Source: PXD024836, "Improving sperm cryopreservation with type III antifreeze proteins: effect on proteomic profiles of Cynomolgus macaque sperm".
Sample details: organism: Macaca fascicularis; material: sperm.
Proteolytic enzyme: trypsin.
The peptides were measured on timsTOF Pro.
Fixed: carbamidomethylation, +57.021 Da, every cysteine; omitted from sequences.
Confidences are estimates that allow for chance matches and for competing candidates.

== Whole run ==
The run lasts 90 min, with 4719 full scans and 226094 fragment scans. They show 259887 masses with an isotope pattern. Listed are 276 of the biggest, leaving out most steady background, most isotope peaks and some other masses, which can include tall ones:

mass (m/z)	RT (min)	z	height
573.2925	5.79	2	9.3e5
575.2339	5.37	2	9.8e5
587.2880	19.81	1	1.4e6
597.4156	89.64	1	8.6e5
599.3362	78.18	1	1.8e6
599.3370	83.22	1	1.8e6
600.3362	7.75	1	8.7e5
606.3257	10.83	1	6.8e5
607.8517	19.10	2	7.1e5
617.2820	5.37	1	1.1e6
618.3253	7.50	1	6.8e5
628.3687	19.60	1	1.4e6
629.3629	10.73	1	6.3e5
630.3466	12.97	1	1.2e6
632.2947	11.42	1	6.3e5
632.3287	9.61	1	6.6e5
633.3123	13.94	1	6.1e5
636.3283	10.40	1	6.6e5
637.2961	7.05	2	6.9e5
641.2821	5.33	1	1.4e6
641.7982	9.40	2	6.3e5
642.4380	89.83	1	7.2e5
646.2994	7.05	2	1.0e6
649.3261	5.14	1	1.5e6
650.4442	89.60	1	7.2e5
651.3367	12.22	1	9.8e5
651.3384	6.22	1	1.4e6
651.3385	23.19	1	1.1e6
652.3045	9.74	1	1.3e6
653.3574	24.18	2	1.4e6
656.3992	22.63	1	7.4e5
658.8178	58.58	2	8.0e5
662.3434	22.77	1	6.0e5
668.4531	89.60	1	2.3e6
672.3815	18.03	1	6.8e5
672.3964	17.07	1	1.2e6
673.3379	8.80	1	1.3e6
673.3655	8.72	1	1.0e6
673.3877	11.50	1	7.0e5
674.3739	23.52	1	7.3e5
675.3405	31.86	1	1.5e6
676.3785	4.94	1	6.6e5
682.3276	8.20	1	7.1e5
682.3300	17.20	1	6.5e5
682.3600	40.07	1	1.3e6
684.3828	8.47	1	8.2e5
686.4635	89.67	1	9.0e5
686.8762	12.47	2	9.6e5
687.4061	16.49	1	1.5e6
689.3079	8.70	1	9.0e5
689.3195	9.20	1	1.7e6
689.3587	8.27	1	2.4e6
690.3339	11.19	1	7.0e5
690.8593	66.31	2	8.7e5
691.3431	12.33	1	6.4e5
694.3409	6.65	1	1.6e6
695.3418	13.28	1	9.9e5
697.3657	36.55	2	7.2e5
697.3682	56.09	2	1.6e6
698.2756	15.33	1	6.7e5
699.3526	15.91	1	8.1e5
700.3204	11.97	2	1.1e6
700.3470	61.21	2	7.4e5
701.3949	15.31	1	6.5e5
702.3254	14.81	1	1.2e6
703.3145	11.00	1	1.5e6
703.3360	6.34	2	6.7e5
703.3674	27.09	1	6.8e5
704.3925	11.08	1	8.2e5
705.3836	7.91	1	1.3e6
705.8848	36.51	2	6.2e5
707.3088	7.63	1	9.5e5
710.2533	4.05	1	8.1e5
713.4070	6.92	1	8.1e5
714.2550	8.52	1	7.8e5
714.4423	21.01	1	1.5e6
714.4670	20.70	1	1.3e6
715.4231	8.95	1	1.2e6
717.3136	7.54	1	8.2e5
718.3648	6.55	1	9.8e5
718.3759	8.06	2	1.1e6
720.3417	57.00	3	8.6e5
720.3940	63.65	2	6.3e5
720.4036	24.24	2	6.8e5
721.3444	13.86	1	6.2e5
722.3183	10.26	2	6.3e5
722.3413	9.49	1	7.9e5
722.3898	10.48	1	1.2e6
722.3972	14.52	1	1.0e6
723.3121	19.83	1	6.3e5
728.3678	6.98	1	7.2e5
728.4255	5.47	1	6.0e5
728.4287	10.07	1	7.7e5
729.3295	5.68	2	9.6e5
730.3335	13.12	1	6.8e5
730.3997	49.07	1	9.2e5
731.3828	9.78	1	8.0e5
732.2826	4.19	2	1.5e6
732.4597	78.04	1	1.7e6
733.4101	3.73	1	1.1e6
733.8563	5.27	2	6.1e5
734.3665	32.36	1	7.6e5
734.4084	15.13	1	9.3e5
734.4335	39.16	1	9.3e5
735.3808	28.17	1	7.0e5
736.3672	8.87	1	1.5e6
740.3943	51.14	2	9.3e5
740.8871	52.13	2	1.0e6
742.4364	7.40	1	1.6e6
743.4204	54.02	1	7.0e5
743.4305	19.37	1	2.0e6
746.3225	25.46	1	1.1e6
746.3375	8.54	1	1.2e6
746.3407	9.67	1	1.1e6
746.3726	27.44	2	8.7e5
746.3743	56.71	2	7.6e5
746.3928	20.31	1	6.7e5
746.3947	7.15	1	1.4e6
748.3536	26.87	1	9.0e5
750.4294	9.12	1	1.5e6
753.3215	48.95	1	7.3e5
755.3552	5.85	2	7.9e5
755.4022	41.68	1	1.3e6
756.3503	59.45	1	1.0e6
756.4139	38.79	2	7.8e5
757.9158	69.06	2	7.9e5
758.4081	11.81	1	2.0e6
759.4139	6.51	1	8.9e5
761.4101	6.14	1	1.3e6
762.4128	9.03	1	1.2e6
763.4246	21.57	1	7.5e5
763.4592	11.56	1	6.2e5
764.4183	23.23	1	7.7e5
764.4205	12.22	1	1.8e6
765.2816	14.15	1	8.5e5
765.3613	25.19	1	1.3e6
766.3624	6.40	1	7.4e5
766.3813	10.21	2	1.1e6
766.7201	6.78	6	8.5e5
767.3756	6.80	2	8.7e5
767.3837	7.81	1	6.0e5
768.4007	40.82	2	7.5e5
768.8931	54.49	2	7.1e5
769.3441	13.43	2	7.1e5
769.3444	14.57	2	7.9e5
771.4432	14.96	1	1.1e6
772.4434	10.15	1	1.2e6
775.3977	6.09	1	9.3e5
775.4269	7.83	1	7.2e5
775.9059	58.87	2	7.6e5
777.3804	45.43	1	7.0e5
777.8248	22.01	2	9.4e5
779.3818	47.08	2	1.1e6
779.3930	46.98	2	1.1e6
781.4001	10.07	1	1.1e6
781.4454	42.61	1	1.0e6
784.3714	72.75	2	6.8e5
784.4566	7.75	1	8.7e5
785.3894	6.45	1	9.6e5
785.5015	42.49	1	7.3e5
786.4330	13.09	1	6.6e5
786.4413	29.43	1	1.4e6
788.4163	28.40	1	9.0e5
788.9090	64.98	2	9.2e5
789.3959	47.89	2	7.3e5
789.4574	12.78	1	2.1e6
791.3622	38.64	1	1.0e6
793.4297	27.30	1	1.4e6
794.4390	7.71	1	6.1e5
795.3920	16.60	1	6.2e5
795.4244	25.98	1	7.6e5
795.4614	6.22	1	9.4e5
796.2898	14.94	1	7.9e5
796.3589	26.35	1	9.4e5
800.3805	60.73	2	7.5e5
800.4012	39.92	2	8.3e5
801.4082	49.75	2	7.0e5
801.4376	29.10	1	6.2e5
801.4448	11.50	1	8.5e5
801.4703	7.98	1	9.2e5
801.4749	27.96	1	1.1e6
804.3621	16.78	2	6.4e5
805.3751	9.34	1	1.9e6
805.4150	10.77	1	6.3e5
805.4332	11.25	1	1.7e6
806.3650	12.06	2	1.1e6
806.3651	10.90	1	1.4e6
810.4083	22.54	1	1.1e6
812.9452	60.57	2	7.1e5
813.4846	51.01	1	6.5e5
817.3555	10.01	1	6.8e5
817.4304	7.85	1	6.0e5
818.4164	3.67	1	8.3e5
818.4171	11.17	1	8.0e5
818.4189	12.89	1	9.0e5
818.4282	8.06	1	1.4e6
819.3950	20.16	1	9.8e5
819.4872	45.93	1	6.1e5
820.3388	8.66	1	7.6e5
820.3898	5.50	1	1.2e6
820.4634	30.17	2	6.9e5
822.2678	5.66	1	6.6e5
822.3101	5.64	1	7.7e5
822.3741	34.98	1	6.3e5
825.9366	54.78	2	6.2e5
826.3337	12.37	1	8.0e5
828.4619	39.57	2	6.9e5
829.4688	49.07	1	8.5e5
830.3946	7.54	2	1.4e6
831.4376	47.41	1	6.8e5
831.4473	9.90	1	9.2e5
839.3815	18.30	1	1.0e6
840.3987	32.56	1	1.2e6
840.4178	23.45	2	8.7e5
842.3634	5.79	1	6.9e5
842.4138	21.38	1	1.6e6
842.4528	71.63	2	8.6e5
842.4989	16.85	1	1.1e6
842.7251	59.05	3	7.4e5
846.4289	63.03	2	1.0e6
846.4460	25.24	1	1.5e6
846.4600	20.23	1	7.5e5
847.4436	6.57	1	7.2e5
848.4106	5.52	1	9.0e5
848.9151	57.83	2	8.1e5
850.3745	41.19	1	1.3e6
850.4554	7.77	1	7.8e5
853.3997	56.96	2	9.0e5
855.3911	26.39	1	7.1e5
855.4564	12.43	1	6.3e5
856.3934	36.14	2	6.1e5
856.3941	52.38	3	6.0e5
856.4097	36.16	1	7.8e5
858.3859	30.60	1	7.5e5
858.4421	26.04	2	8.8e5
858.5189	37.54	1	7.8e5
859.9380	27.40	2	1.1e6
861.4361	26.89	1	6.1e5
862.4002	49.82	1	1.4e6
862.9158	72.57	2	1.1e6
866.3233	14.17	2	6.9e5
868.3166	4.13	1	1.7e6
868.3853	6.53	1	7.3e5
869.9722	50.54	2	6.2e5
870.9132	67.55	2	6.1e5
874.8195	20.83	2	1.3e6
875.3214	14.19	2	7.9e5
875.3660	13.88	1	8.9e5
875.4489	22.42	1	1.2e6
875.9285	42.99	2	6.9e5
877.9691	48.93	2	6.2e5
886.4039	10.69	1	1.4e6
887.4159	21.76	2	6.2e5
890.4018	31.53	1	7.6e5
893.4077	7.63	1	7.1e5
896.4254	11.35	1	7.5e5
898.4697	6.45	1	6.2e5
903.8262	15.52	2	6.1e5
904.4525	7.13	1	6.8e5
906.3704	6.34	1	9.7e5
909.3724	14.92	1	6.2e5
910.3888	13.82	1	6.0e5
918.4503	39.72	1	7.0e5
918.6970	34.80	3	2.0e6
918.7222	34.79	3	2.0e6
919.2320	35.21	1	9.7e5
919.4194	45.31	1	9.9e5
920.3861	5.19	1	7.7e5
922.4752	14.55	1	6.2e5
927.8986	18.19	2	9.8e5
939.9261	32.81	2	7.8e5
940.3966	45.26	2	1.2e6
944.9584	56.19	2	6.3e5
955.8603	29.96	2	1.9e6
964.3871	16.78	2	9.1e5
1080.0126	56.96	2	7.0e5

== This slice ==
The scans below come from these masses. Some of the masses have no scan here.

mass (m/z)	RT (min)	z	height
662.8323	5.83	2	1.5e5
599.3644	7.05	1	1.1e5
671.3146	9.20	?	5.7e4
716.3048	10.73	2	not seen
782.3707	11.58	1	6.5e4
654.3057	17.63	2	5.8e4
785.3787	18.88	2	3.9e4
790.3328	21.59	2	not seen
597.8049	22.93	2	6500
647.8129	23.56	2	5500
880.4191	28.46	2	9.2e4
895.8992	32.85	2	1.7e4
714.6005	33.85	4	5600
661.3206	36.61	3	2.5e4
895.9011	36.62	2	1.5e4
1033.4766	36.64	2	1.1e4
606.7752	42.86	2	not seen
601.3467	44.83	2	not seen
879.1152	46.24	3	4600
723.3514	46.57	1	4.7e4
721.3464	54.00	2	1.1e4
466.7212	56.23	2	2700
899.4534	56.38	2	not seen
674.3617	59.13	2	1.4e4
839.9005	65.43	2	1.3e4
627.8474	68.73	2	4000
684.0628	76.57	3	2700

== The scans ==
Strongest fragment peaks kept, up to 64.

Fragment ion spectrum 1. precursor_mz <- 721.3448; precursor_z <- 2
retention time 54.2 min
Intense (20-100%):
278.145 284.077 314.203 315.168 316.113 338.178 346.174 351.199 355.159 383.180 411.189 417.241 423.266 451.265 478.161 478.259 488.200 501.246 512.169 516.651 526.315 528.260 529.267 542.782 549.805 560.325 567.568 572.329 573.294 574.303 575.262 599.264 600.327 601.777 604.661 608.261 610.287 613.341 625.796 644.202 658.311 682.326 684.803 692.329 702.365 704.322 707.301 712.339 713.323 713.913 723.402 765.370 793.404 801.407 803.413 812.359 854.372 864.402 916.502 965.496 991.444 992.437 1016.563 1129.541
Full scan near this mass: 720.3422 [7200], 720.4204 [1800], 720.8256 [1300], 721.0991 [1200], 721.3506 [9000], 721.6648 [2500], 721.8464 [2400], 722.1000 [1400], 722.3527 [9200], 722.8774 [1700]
Best match: LLSHHNVMGDYR (confidence 99%)
Annotation: y2 = 338.178, y7 = 854.372, y10^2 = 608.261, b3 = 314.203, b4 = 451.265, b6 = 702.365, y10-H2O^2 = 599.264, a4 = 423.266, parent-H2O^2 = 712.339

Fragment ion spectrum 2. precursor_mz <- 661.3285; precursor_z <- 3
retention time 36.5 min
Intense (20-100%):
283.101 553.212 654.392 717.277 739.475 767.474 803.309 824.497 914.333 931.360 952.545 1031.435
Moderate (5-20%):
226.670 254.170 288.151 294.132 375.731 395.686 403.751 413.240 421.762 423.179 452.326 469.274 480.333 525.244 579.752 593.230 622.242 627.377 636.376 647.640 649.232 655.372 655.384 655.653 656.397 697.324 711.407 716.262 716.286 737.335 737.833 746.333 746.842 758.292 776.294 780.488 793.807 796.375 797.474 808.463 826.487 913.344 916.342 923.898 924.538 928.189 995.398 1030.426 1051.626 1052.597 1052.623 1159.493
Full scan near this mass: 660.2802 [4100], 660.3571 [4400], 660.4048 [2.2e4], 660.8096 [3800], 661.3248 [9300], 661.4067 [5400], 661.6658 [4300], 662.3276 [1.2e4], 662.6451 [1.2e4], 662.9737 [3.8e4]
Best match: IRPISSIGQVQSYMEHH (confidence 99%)
Annotation: y4 = 553.212, y5 = 716.286, y6 = 803.309, y7 = 931.360, y8 = 1030.426, y9^2 = 579.752, b4 = 480.333, b6 = 654.392, b7 = 767.474, b8 = 824.497, b9 = 952.545, b10 = 1051.626, y7-NH3 = 914.333, b6-H2O = 636.376, b7-NH3^2 = 375.731, b8-H2O^2 = 403.751, a7 = 739.475, parent-NH3^3 = 655.653, b10 iso1 = 1052.623

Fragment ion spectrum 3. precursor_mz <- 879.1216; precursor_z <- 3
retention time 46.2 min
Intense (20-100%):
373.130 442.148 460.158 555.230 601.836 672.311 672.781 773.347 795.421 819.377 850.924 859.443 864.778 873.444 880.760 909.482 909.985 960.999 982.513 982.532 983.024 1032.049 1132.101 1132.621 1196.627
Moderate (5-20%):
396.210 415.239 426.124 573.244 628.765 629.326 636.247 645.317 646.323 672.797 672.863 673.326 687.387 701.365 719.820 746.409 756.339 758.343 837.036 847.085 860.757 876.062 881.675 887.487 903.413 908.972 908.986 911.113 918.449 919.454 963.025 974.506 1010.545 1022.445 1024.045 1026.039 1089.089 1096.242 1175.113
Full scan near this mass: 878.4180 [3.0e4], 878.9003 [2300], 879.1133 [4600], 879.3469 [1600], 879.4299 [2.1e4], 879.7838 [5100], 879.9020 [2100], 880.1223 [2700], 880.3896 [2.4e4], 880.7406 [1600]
Best match: NEESLVFVQTDK[Carbamyl]PIYKPEQTVK (confidence 35%) or other (confidence 65%)
Annotation: y7^2 = 415.239, y10^2 = 601.836, y11^2 = 687.387, y13^2 = 795.421, y14^2 = 859.443, y15^2 = 908.986, y16^2 = 982.513, y17^2 = 1032.049, y19^2 = 1132.101, y20^2 = 1196.627, b3 = 373.130, b4 = 460.158, b5 = 573.244, b6 = 672.311, b7 = 819.377, b8 = 918.449, b4-H2O = 442.148, b5-H2O = 555.230, parent-NH3^3 = 873.444, b8 iso1 = 919.454

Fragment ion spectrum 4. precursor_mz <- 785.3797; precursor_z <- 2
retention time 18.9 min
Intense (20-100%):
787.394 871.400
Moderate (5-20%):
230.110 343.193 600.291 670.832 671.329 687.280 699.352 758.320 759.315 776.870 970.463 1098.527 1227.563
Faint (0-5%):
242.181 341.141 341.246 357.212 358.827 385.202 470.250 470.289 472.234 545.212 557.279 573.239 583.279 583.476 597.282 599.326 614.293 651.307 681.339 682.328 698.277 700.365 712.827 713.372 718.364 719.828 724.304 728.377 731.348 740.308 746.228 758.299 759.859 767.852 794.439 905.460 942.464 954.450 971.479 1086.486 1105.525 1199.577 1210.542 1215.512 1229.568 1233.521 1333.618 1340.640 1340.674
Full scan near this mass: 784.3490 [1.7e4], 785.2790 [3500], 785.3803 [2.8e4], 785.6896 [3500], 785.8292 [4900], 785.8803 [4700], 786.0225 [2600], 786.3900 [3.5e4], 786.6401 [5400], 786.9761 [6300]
Best match: TQIEQVIANCEHK (confidence 99%)
Annotation: y4 = 573.239, y5 = 687.280, y6 = 758.320, y7 = 871.400, y8 = 970.463, y9 = 1098.527, y10 = 1227.563, y10^2 = 614.293, y11 = 1340.640, y11^2 = 670.832, b2 = 230.110, b3 = 343.193, b4 = 472.234, b5 = 600.291, b6 = 699.352, y6-H2O = 740.308, y10-NH3 = 1210.542, b6-H2O = 681.339, b6-NH3 = 682.328, b7-H2O = 794.439, parent-NH3^2 = 776.870, y11^2 iso1 = 671.329

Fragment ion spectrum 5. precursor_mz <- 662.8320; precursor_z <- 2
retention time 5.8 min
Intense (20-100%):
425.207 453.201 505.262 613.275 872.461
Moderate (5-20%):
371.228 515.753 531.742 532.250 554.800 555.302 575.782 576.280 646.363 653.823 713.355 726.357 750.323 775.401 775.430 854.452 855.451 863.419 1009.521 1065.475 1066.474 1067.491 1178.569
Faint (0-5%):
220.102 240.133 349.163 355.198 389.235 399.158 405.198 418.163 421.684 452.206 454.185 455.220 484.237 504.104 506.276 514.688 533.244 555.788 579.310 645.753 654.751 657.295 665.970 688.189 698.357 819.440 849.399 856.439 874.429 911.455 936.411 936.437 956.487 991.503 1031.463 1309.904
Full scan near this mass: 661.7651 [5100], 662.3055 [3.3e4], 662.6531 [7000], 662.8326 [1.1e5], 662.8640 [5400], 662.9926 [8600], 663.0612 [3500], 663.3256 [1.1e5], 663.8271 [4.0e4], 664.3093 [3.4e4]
Best match: SEVHPEKEELK (confidence 99%)
Annotation: y3 = 389.235, y5 = 646.363, y6 = 775.430, y7 = 872.461, y8 = 1009.521, y8^2 = 505.262, y9^2 = 554.800, b4 = 453.201, b8 = 936.437, b9 = 1065.475, b9^2 = 533.244, b10 = 1178.569, y3-H2O = 371.228, y7-H2O = 854.452, y7-NH3 = 855.451, y8-H2O = 991.503, b5-H2O = 532.250, parent-H2O^2 = 653.823, int PEKE = 484.237, int PEKEE = 613.275, int PEKEEL = 726.357, y9^2 iso1 = 555.302

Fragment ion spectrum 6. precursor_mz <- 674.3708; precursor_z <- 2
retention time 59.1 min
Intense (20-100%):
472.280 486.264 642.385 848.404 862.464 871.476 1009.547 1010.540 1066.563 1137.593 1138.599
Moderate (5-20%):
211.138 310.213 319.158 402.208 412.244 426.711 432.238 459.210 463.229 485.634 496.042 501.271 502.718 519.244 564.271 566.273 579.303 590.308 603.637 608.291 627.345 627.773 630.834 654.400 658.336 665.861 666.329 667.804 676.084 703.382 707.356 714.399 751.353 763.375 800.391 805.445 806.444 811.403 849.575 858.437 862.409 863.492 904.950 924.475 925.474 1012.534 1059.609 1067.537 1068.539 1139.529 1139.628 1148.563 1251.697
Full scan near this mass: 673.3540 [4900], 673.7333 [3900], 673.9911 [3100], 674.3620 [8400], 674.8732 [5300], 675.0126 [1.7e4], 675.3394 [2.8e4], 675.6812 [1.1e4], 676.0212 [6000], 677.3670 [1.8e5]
Best match: PLAGFGYGLPISR (confidence 99%)
Annotation: y4 = 472.280, y6 = 642.385, y7 = 805.445, y8 = 862.464, y9 = 1009.547, y10 = 1066.563, y11 = 1137.593, b2 = 211.138, b5 = 486.264, b8 = 763.375, b9-H2O = 858.437, parent-NH3^2 = 665.861, y11 iso1 = 1138.599

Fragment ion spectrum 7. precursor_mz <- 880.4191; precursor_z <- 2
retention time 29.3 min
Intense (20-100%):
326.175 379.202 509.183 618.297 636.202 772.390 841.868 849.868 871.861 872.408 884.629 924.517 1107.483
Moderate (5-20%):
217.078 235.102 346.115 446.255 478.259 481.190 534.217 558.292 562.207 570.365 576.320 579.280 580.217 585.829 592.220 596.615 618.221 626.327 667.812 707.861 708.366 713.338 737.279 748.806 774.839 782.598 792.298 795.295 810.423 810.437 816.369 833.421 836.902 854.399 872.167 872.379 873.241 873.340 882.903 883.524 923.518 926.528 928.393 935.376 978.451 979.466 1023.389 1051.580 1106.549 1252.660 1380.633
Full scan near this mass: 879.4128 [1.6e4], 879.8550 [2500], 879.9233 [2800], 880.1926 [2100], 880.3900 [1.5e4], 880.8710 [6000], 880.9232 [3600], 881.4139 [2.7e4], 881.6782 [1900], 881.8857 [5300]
Best match: SEEYAEQLHVQLADK (confidence 99%)
Annotation: y4 = 446.255, y7 = 810.437, y8 = 923.518, y9 = 1051.580, y11^2 = 626.327, y12^2 = 707.861, y14^2 = 836.902, b2 = 217.078, b4 = 509.183, b5 = 580.217, b5-H2O = 562.207, a4 = 481.190, y12^2 iso1 = 708.366, y8 iso1 = 924.517

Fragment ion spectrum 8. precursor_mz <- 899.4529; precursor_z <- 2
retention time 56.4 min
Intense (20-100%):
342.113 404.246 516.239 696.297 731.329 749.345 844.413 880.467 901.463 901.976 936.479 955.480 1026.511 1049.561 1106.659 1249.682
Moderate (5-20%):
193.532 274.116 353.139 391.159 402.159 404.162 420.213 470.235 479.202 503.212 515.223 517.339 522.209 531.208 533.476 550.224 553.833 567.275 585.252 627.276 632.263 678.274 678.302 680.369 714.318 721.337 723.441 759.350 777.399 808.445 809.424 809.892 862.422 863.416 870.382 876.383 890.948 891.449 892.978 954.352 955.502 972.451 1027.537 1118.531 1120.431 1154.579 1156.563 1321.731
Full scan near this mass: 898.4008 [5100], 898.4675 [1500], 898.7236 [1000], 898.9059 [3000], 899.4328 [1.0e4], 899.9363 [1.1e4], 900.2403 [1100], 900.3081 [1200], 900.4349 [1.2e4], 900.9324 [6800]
Best match: FDQSATVLGAQIFTSGR (confidence 90%)
Annotation: y4 = 420.213, y5 = 567.275, y6 = 680.369, y7 = 808.445, y9 = 936.479, y10 = 1049.561, y12 = 1249.682, b3 = 391.159, b7 = 749.345, b8 = 862.422, b11 = 1118.531, b5-H2O = 531.208, b6-H2O = 632.263, b7-H2O = 731.329, b8-H2O = 844.413, b10-H2O = 972.451, parent-NH3^2 = 890.948, int DQSA = 402.159, parent-NH3^2 iso1 = 891.449

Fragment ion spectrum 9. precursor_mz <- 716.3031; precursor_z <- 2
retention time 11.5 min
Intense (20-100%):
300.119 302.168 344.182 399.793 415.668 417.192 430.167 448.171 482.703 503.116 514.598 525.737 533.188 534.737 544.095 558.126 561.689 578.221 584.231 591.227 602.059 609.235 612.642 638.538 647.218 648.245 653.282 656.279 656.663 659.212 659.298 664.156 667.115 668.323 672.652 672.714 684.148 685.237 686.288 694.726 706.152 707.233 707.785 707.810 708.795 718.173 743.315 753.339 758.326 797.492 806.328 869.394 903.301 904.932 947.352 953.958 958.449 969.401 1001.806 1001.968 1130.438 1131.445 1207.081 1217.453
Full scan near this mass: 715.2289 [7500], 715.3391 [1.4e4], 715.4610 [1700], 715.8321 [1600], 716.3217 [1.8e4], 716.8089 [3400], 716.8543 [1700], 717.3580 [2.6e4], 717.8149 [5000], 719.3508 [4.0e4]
Best match: DTEEGPKEEDSPV (confidence 90%)
Annotation: y3 = 302.168, y4 = 417.192, b10 = 1130.438, b11^2 = 609.235, y10-H2O^2 = 534.737, parent-NH3^2 = 707.785, b10 iso1 = 1131.445

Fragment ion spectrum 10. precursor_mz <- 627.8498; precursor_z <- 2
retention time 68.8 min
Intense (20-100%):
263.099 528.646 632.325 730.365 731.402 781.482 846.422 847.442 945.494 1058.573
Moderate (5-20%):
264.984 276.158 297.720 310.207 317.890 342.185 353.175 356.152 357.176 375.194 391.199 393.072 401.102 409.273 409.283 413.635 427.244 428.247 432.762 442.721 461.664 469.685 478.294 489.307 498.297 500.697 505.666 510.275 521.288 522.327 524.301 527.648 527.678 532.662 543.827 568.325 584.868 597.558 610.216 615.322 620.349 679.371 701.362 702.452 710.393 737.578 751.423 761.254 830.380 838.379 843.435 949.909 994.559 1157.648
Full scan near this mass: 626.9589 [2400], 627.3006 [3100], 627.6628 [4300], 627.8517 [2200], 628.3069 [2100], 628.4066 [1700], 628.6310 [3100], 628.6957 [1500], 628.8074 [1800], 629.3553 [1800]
Best match: PVLVDVLQDTR (confidence 99%)
Annotation: y3 = 391.199, y5 = 632.325, y6 = 731.402, y7 = 846.422, y8 = 945.494, y9 = 1058.573, y10 = 1157.648, b3 = 310.207, b4 = 409.283, b5 = 524.301, y5-NH3 = 615.322, y9-NH3^2 = 521.288, int LQD = 357.176

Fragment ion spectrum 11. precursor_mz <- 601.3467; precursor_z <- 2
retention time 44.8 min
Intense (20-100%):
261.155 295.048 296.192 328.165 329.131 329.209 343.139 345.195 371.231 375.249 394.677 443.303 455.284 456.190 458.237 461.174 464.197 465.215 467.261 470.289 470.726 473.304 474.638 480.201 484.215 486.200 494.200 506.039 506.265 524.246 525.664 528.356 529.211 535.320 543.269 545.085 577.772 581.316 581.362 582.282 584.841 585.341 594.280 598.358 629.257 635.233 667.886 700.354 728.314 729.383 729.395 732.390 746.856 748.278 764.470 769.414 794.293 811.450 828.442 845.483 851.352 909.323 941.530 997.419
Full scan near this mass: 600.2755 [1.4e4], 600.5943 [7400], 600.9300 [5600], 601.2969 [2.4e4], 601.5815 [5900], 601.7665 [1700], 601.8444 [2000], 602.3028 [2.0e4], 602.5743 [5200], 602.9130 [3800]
Best match: KDLIQMVLNK (confidence 90%)
Annotation: y2 = 261.155, y4 = 473.304, y6 = 732.390, y7 = 845.483, b4 = 470.289, b5 = 598.358, b6 = 729.395, b7 = 828.442, b8 = 941.530, b5-NH3 = 581.316, b7-NH3 = 811.450

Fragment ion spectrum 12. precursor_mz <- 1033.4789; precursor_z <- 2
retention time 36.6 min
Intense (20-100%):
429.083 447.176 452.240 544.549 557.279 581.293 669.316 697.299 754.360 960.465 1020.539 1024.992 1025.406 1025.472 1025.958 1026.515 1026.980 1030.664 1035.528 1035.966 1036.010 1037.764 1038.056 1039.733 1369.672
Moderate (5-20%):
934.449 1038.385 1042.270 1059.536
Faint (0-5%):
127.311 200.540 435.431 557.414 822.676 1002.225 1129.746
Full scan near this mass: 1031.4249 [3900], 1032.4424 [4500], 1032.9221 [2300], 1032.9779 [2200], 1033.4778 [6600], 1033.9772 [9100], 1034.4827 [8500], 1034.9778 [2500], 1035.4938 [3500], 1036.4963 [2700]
Best match: TSEELHYFVQNHFTSAR (confidence 85%) or other (confidence 15%)
Annotation: y8 = 960.465, y9 = 1059.536, y11 = 1369.672, b4 = 447.176, parent-NH3^2 = 1024.992

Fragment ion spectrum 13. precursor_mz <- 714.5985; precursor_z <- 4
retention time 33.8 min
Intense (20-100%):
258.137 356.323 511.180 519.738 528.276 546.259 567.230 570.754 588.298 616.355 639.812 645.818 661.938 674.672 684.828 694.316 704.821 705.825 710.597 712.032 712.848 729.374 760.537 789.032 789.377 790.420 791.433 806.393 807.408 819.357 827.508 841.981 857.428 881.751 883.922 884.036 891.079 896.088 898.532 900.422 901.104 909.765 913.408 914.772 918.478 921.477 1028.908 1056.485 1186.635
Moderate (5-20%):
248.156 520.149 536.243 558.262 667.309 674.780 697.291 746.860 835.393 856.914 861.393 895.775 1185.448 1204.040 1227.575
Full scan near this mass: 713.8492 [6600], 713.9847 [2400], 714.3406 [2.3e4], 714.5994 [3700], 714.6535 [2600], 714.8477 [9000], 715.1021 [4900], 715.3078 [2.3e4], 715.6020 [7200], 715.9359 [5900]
Best match: LGSFSDDLHK[Carbamyl]TPGPAAYHQTDVQVTK (confidence 35%) or other (confidence 65%)
Annotation: y2 = 248.156, y7 = 790.420, y8 = 918.478, y9^2 = 528.276, y13^2 = 729.374, y19^3 = 712.032, y24^3 = 895.775, y25^3 = 914.772, b8 = 835.393, b11-NH3 = 1227.575

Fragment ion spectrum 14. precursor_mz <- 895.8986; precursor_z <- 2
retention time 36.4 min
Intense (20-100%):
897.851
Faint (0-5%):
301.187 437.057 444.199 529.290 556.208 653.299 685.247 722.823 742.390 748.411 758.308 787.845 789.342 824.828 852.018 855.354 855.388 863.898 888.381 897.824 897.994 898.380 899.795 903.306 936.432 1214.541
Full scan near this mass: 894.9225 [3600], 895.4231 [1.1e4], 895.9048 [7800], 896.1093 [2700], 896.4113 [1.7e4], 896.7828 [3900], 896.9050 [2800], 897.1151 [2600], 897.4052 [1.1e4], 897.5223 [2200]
Best match: no peptide assigned

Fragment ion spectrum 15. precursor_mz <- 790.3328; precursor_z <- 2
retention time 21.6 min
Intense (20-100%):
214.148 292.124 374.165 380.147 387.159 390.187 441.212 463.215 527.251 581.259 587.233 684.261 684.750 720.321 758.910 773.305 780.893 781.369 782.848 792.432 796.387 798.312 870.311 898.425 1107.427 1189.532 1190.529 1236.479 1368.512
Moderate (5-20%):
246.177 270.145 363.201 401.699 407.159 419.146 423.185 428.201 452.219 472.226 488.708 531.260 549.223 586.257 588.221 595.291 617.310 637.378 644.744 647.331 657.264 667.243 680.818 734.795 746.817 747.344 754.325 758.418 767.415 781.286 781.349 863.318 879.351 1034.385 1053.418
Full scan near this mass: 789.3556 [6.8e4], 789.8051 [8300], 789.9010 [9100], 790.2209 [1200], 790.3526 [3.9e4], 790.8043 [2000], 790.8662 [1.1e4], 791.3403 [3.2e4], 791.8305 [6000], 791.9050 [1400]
Best match: LVMEGYNWCHDR (confidence 80%) or other (confidence 20%)
Annotation: y4 = 587.233, y5 = 773.305, y8 = 1107.427, y9 = 1236.479, y10^2 = 684.261, y6-NH3 = 870.311, parent-H2O^2 = 781.349

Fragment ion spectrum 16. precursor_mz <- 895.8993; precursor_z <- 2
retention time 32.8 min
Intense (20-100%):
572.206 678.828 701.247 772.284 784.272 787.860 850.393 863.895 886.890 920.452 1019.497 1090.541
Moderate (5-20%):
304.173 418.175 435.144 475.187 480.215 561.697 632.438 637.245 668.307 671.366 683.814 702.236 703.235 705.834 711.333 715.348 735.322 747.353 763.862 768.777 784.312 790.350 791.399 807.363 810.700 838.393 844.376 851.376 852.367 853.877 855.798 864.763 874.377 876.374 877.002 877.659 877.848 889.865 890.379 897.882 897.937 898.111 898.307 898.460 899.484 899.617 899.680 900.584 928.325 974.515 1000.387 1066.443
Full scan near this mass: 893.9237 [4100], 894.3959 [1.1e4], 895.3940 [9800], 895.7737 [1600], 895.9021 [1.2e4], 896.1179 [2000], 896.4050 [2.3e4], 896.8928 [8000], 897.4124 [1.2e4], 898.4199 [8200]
Best match: SEM[Oxidation]AHEAVELTAAEMR (confidence 90%)
Annotation: y7 = 791.399, y10 = 1090.541, y12^2 = 678.828, y14^2 = 787.860, b4 = 435.144, b5 = 572.206, b6 = 701.247, b7 = 772.284, b9 = 1000.387, y3-NH3 = 418.175, y13-NH3^2 = 705.834, parent-CH4SO^2 = 863.895, parent-H2O^2 = 886.890

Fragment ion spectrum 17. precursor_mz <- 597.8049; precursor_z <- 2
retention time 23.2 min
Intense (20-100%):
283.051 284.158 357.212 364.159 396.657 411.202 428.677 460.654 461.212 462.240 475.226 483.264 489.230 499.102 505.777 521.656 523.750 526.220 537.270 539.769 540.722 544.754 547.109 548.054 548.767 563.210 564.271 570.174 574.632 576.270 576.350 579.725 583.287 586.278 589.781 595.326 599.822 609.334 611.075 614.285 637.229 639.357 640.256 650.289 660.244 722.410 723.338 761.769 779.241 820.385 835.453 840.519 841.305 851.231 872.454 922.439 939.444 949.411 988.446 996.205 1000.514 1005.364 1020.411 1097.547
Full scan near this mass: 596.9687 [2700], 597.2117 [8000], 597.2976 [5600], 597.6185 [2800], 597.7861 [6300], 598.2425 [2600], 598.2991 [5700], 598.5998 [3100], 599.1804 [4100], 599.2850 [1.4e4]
Best match: PPDYIPHEVK (confidence 65%) or other (confidence 35%)
Annotation: y5 = 609.334, y6 = 722.410, y8 = 1000.514, y9 = 1097.547, b5 = 586.278, b7 = 820.385, b8 = 949.411, b8^2 = 475.226, y3-H2O = 357.212

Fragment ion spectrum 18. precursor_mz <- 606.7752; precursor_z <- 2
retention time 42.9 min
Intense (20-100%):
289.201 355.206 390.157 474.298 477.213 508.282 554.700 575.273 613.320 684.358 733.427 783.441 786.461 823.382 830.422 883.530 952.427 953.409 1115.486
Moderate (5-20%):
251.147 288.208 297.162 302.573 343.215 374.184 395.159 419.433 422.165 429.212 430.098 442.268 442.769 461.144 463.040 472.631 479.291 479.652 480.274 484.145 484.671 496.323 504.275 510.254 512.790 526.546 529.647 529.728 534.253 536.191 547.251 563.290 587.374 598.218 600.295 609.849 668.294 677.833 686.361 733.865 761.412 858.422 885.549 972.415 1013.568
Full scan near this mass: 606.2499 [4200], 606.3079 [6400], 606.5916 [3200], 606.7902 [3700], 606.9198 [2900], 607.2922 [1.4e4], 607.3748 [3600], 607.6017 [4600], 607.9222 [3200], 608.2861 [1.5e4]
Best match: PYEFTDGDLR (confidence 90%)
Annotation: y5 = 575.273, y7 = 823.382, y8 = 952.427, y9 = 1115.486, b3 = 390.157

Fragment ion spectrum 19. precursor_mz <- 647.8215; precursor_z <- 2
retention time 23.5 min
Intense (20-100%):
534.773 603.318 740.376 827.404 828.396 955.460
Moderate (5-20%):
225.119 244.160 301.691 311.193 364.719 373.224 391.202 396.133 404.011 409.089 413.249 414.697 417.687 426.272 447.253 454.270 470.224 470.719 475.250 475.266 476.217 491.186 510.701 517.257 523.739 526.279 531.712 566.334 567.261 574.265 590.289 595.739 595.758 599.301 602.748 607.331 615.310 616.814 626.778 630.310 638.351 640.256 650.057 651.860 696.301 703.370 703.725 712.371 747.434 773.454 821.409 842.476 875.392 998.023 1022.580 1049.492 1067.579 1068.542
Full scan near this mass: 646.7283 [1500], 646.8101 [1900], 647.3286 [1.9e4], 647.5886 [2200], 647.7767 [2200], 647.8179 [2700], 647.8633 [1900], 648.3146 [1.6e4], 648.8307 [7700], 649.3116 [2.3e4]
Best match: PELQSHQASAAR (confidence 99%)
Annotation: y5 = 475.266, y6 = 603.318, y7 = 740.376, y8 = 827.404, y9 = 955.460, y10 = 1068.542, y10^2 = 534.773, y11^2 = 599.301, b10 = 1049.492, y11-H2O^2 = 590.289

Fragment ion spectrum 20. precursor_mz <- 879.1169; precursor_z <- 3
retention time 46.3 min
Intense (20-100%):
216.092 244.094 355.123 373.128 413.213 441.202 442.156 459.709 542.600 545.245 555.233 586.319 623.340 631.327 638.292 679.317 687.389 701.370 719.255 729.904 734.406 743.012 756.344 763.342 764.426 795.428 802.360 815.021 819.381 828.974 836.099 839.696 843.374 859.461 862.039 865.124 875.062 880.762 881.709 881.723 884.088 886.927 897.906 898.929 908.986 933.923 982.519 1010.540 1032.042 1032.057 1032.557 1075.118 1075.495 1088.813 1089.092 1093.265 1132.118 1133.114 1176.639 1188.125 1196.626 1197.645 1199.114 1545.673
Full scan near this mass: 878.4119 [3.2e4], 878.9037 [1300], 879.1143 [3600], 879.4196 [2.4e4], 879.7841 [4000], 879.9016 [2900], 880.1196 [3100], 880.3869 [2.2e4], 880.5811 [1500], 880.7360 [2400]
Best match: NEESLVFVQTDKPIYKPEQTVK[Carbamyl] (confidence 35%) or other (confidence 65%)
Annotation: y10^2 = 623.340, y11^2 = 687.389, y13^2 = 795.428, y14^2 = 859.461, y15^2 = 908.986, y16^2 = 982.519, y17^2 = 1032.057, y19^2 = 1132.118, y20^2 = 1196.626, b2 = 244.094, b3 = 373.128, b7 = 819.381, y20-NH3^2 = 1188.125, b3-H2O = 355.123, b4-H2O = 442.156, b5-H2O = 555.233, b7-NH3 = 802.360, y17^2 iso1 = 1032.557

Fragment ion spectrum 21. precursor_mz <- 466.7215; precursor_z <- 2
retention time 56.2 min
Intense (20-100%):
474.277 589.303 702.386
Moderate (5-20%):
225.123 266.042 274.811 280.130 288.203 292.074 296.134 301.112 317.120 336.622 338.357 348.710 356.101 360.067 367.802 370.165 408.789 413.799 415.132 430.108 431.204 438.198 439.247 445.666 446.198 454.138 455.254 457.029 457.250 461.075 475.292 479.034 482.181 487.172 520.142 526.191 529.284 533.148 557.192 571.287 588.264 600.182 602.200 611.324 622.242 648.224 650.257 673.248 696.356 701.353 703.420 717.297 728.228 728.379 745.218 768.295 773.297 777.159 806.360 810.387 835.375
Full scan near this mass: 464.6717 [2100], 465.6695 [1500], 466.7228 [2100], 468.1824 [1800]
Best match: DDIDWLR (confidence 95%)
Annotation: y2 = 288.203, y3 = 474.277, y4 = 589.303, y5 = 702.386, y3-NH3 = 457.250

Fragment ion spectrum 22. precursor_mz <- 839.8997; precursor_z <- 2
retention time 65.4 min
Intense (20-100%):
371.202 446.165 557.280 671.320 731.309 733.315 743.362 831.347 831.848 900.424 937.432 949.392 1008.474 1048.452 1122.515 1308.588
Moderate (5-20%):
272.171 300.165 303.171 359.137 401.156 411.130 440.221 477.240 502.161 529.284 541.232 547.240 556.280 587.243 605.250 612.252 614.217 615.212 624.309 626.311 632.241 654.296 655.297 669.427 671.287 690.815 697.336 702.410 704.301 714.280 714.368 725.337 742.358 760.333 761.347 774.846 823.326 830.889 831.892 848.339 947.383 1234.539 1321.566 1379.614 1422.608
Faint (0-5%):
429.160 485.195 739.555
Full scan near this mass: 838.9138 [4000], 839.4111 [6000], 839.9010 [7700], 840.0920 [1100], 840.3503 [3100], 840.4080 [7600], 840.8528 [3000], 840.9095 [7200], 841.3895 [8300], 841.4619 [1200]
Best match: LWAWNAPSEFCLGK (confidence 99%)
Annotation: y4 = 477.240, y5 = 624.309, y8 = 937.432, y9 = 1008.474, y10 = 1122.515, y11 = 1308.588, y12 = 1379.614, b2 = 300.165, b3 = 371.202, b4 = 557.280, b5 = 671.320, b6 = 742.358, y13-NH3^2 = 774.846, b5-NH3 = 654.296, b6-NH3 = 725.337, a2 = 272.171, a4 = 529.284, a6 = 714.368, parent-H2O^2 = 830.889

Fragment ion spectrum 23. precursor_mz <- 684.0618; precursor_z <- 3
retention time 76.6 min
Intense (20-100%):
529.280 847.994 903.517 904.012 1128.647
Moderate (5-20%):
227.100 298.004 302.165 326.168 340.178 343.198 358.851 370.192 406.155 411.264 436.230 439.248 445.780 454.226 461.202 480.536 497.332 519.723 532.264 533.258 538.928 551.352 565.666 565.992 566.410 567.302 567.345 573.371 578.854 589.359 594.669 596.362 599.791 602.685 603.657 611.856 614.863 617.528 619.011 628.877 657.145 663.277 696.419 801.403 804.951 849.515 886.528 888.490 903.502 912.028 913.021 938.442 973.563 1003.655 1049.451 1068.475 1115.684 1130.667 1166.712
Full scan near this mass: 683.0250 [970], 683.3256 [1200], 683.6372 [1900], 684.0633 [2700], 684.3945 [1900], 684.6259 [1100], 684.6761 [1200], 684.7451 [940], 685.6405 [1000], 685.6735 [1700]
Best match: NIQPEVLKPLLLYWAPR (confidence 90%)
Annotation: y4 = 529.280, y9 = 1128.647, y10^2 = 628.877, y14^2 = 847.994, y14^3 = 565.666, y15^2 = 912.028, y15-NH3^2 = 903.517, b11-NH3^2 = 614.863, int PEV = 326.168, int PEVL = 439.248, int QPEV = 454.226, int PEVLK = 567.345, y15-NH3^2 iso1 = 904.012

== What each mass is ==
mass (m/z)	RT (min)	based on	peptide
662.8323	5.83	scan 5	SEVHPEKEELK
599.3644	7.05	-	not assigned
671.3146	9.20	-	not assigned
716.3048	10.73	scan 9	DTEEGPKEEDSPV
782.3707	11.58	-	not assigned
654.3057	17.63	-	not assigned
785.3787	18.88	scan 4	TQIEQVIANCEHK
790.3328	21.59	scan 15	LVMEGYNWCHDR (uncertain)
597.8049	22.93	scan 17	PPDYIPHEVK (uncertain)
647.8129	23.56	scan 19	PELQSHQASAAR
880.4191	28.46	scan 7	SEEYAEQLHVQLADK
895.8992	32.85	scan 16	SEM[Oxidation]AHEAVELTAAEMR
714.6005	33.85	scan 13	LGSFSDDLHK[Carbamyl]TPGPAAYHQTDVQVTK (only a guess)
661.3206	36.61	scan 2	IRPISSIGQVQSYMEHH
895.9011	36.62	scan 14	not assigned
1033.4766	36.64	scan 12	TSEELHYFVQNHFTSAR
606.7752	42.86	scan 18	PYEFTDGDLR
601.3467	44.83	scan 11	KDLIQMVLNK
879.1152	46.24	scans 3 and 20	NEESLVFVQTDKPIYKPEQTVK[Carbamyl] (only a guess)
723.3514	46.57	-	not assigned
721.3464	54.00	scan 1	LLSHHNVMGDYR
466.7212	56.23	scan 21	DDIDWLR
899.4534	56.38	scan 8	FDQSATVLGAQIFTSGR
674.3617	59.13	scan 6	PLAGFGYGLPISR
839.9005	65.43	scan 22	LWAWNAPSEFCLGK
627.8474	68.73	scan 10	PVLVDVLQDTR
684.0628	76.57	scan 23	NIQPEVLKPLLLYWAPR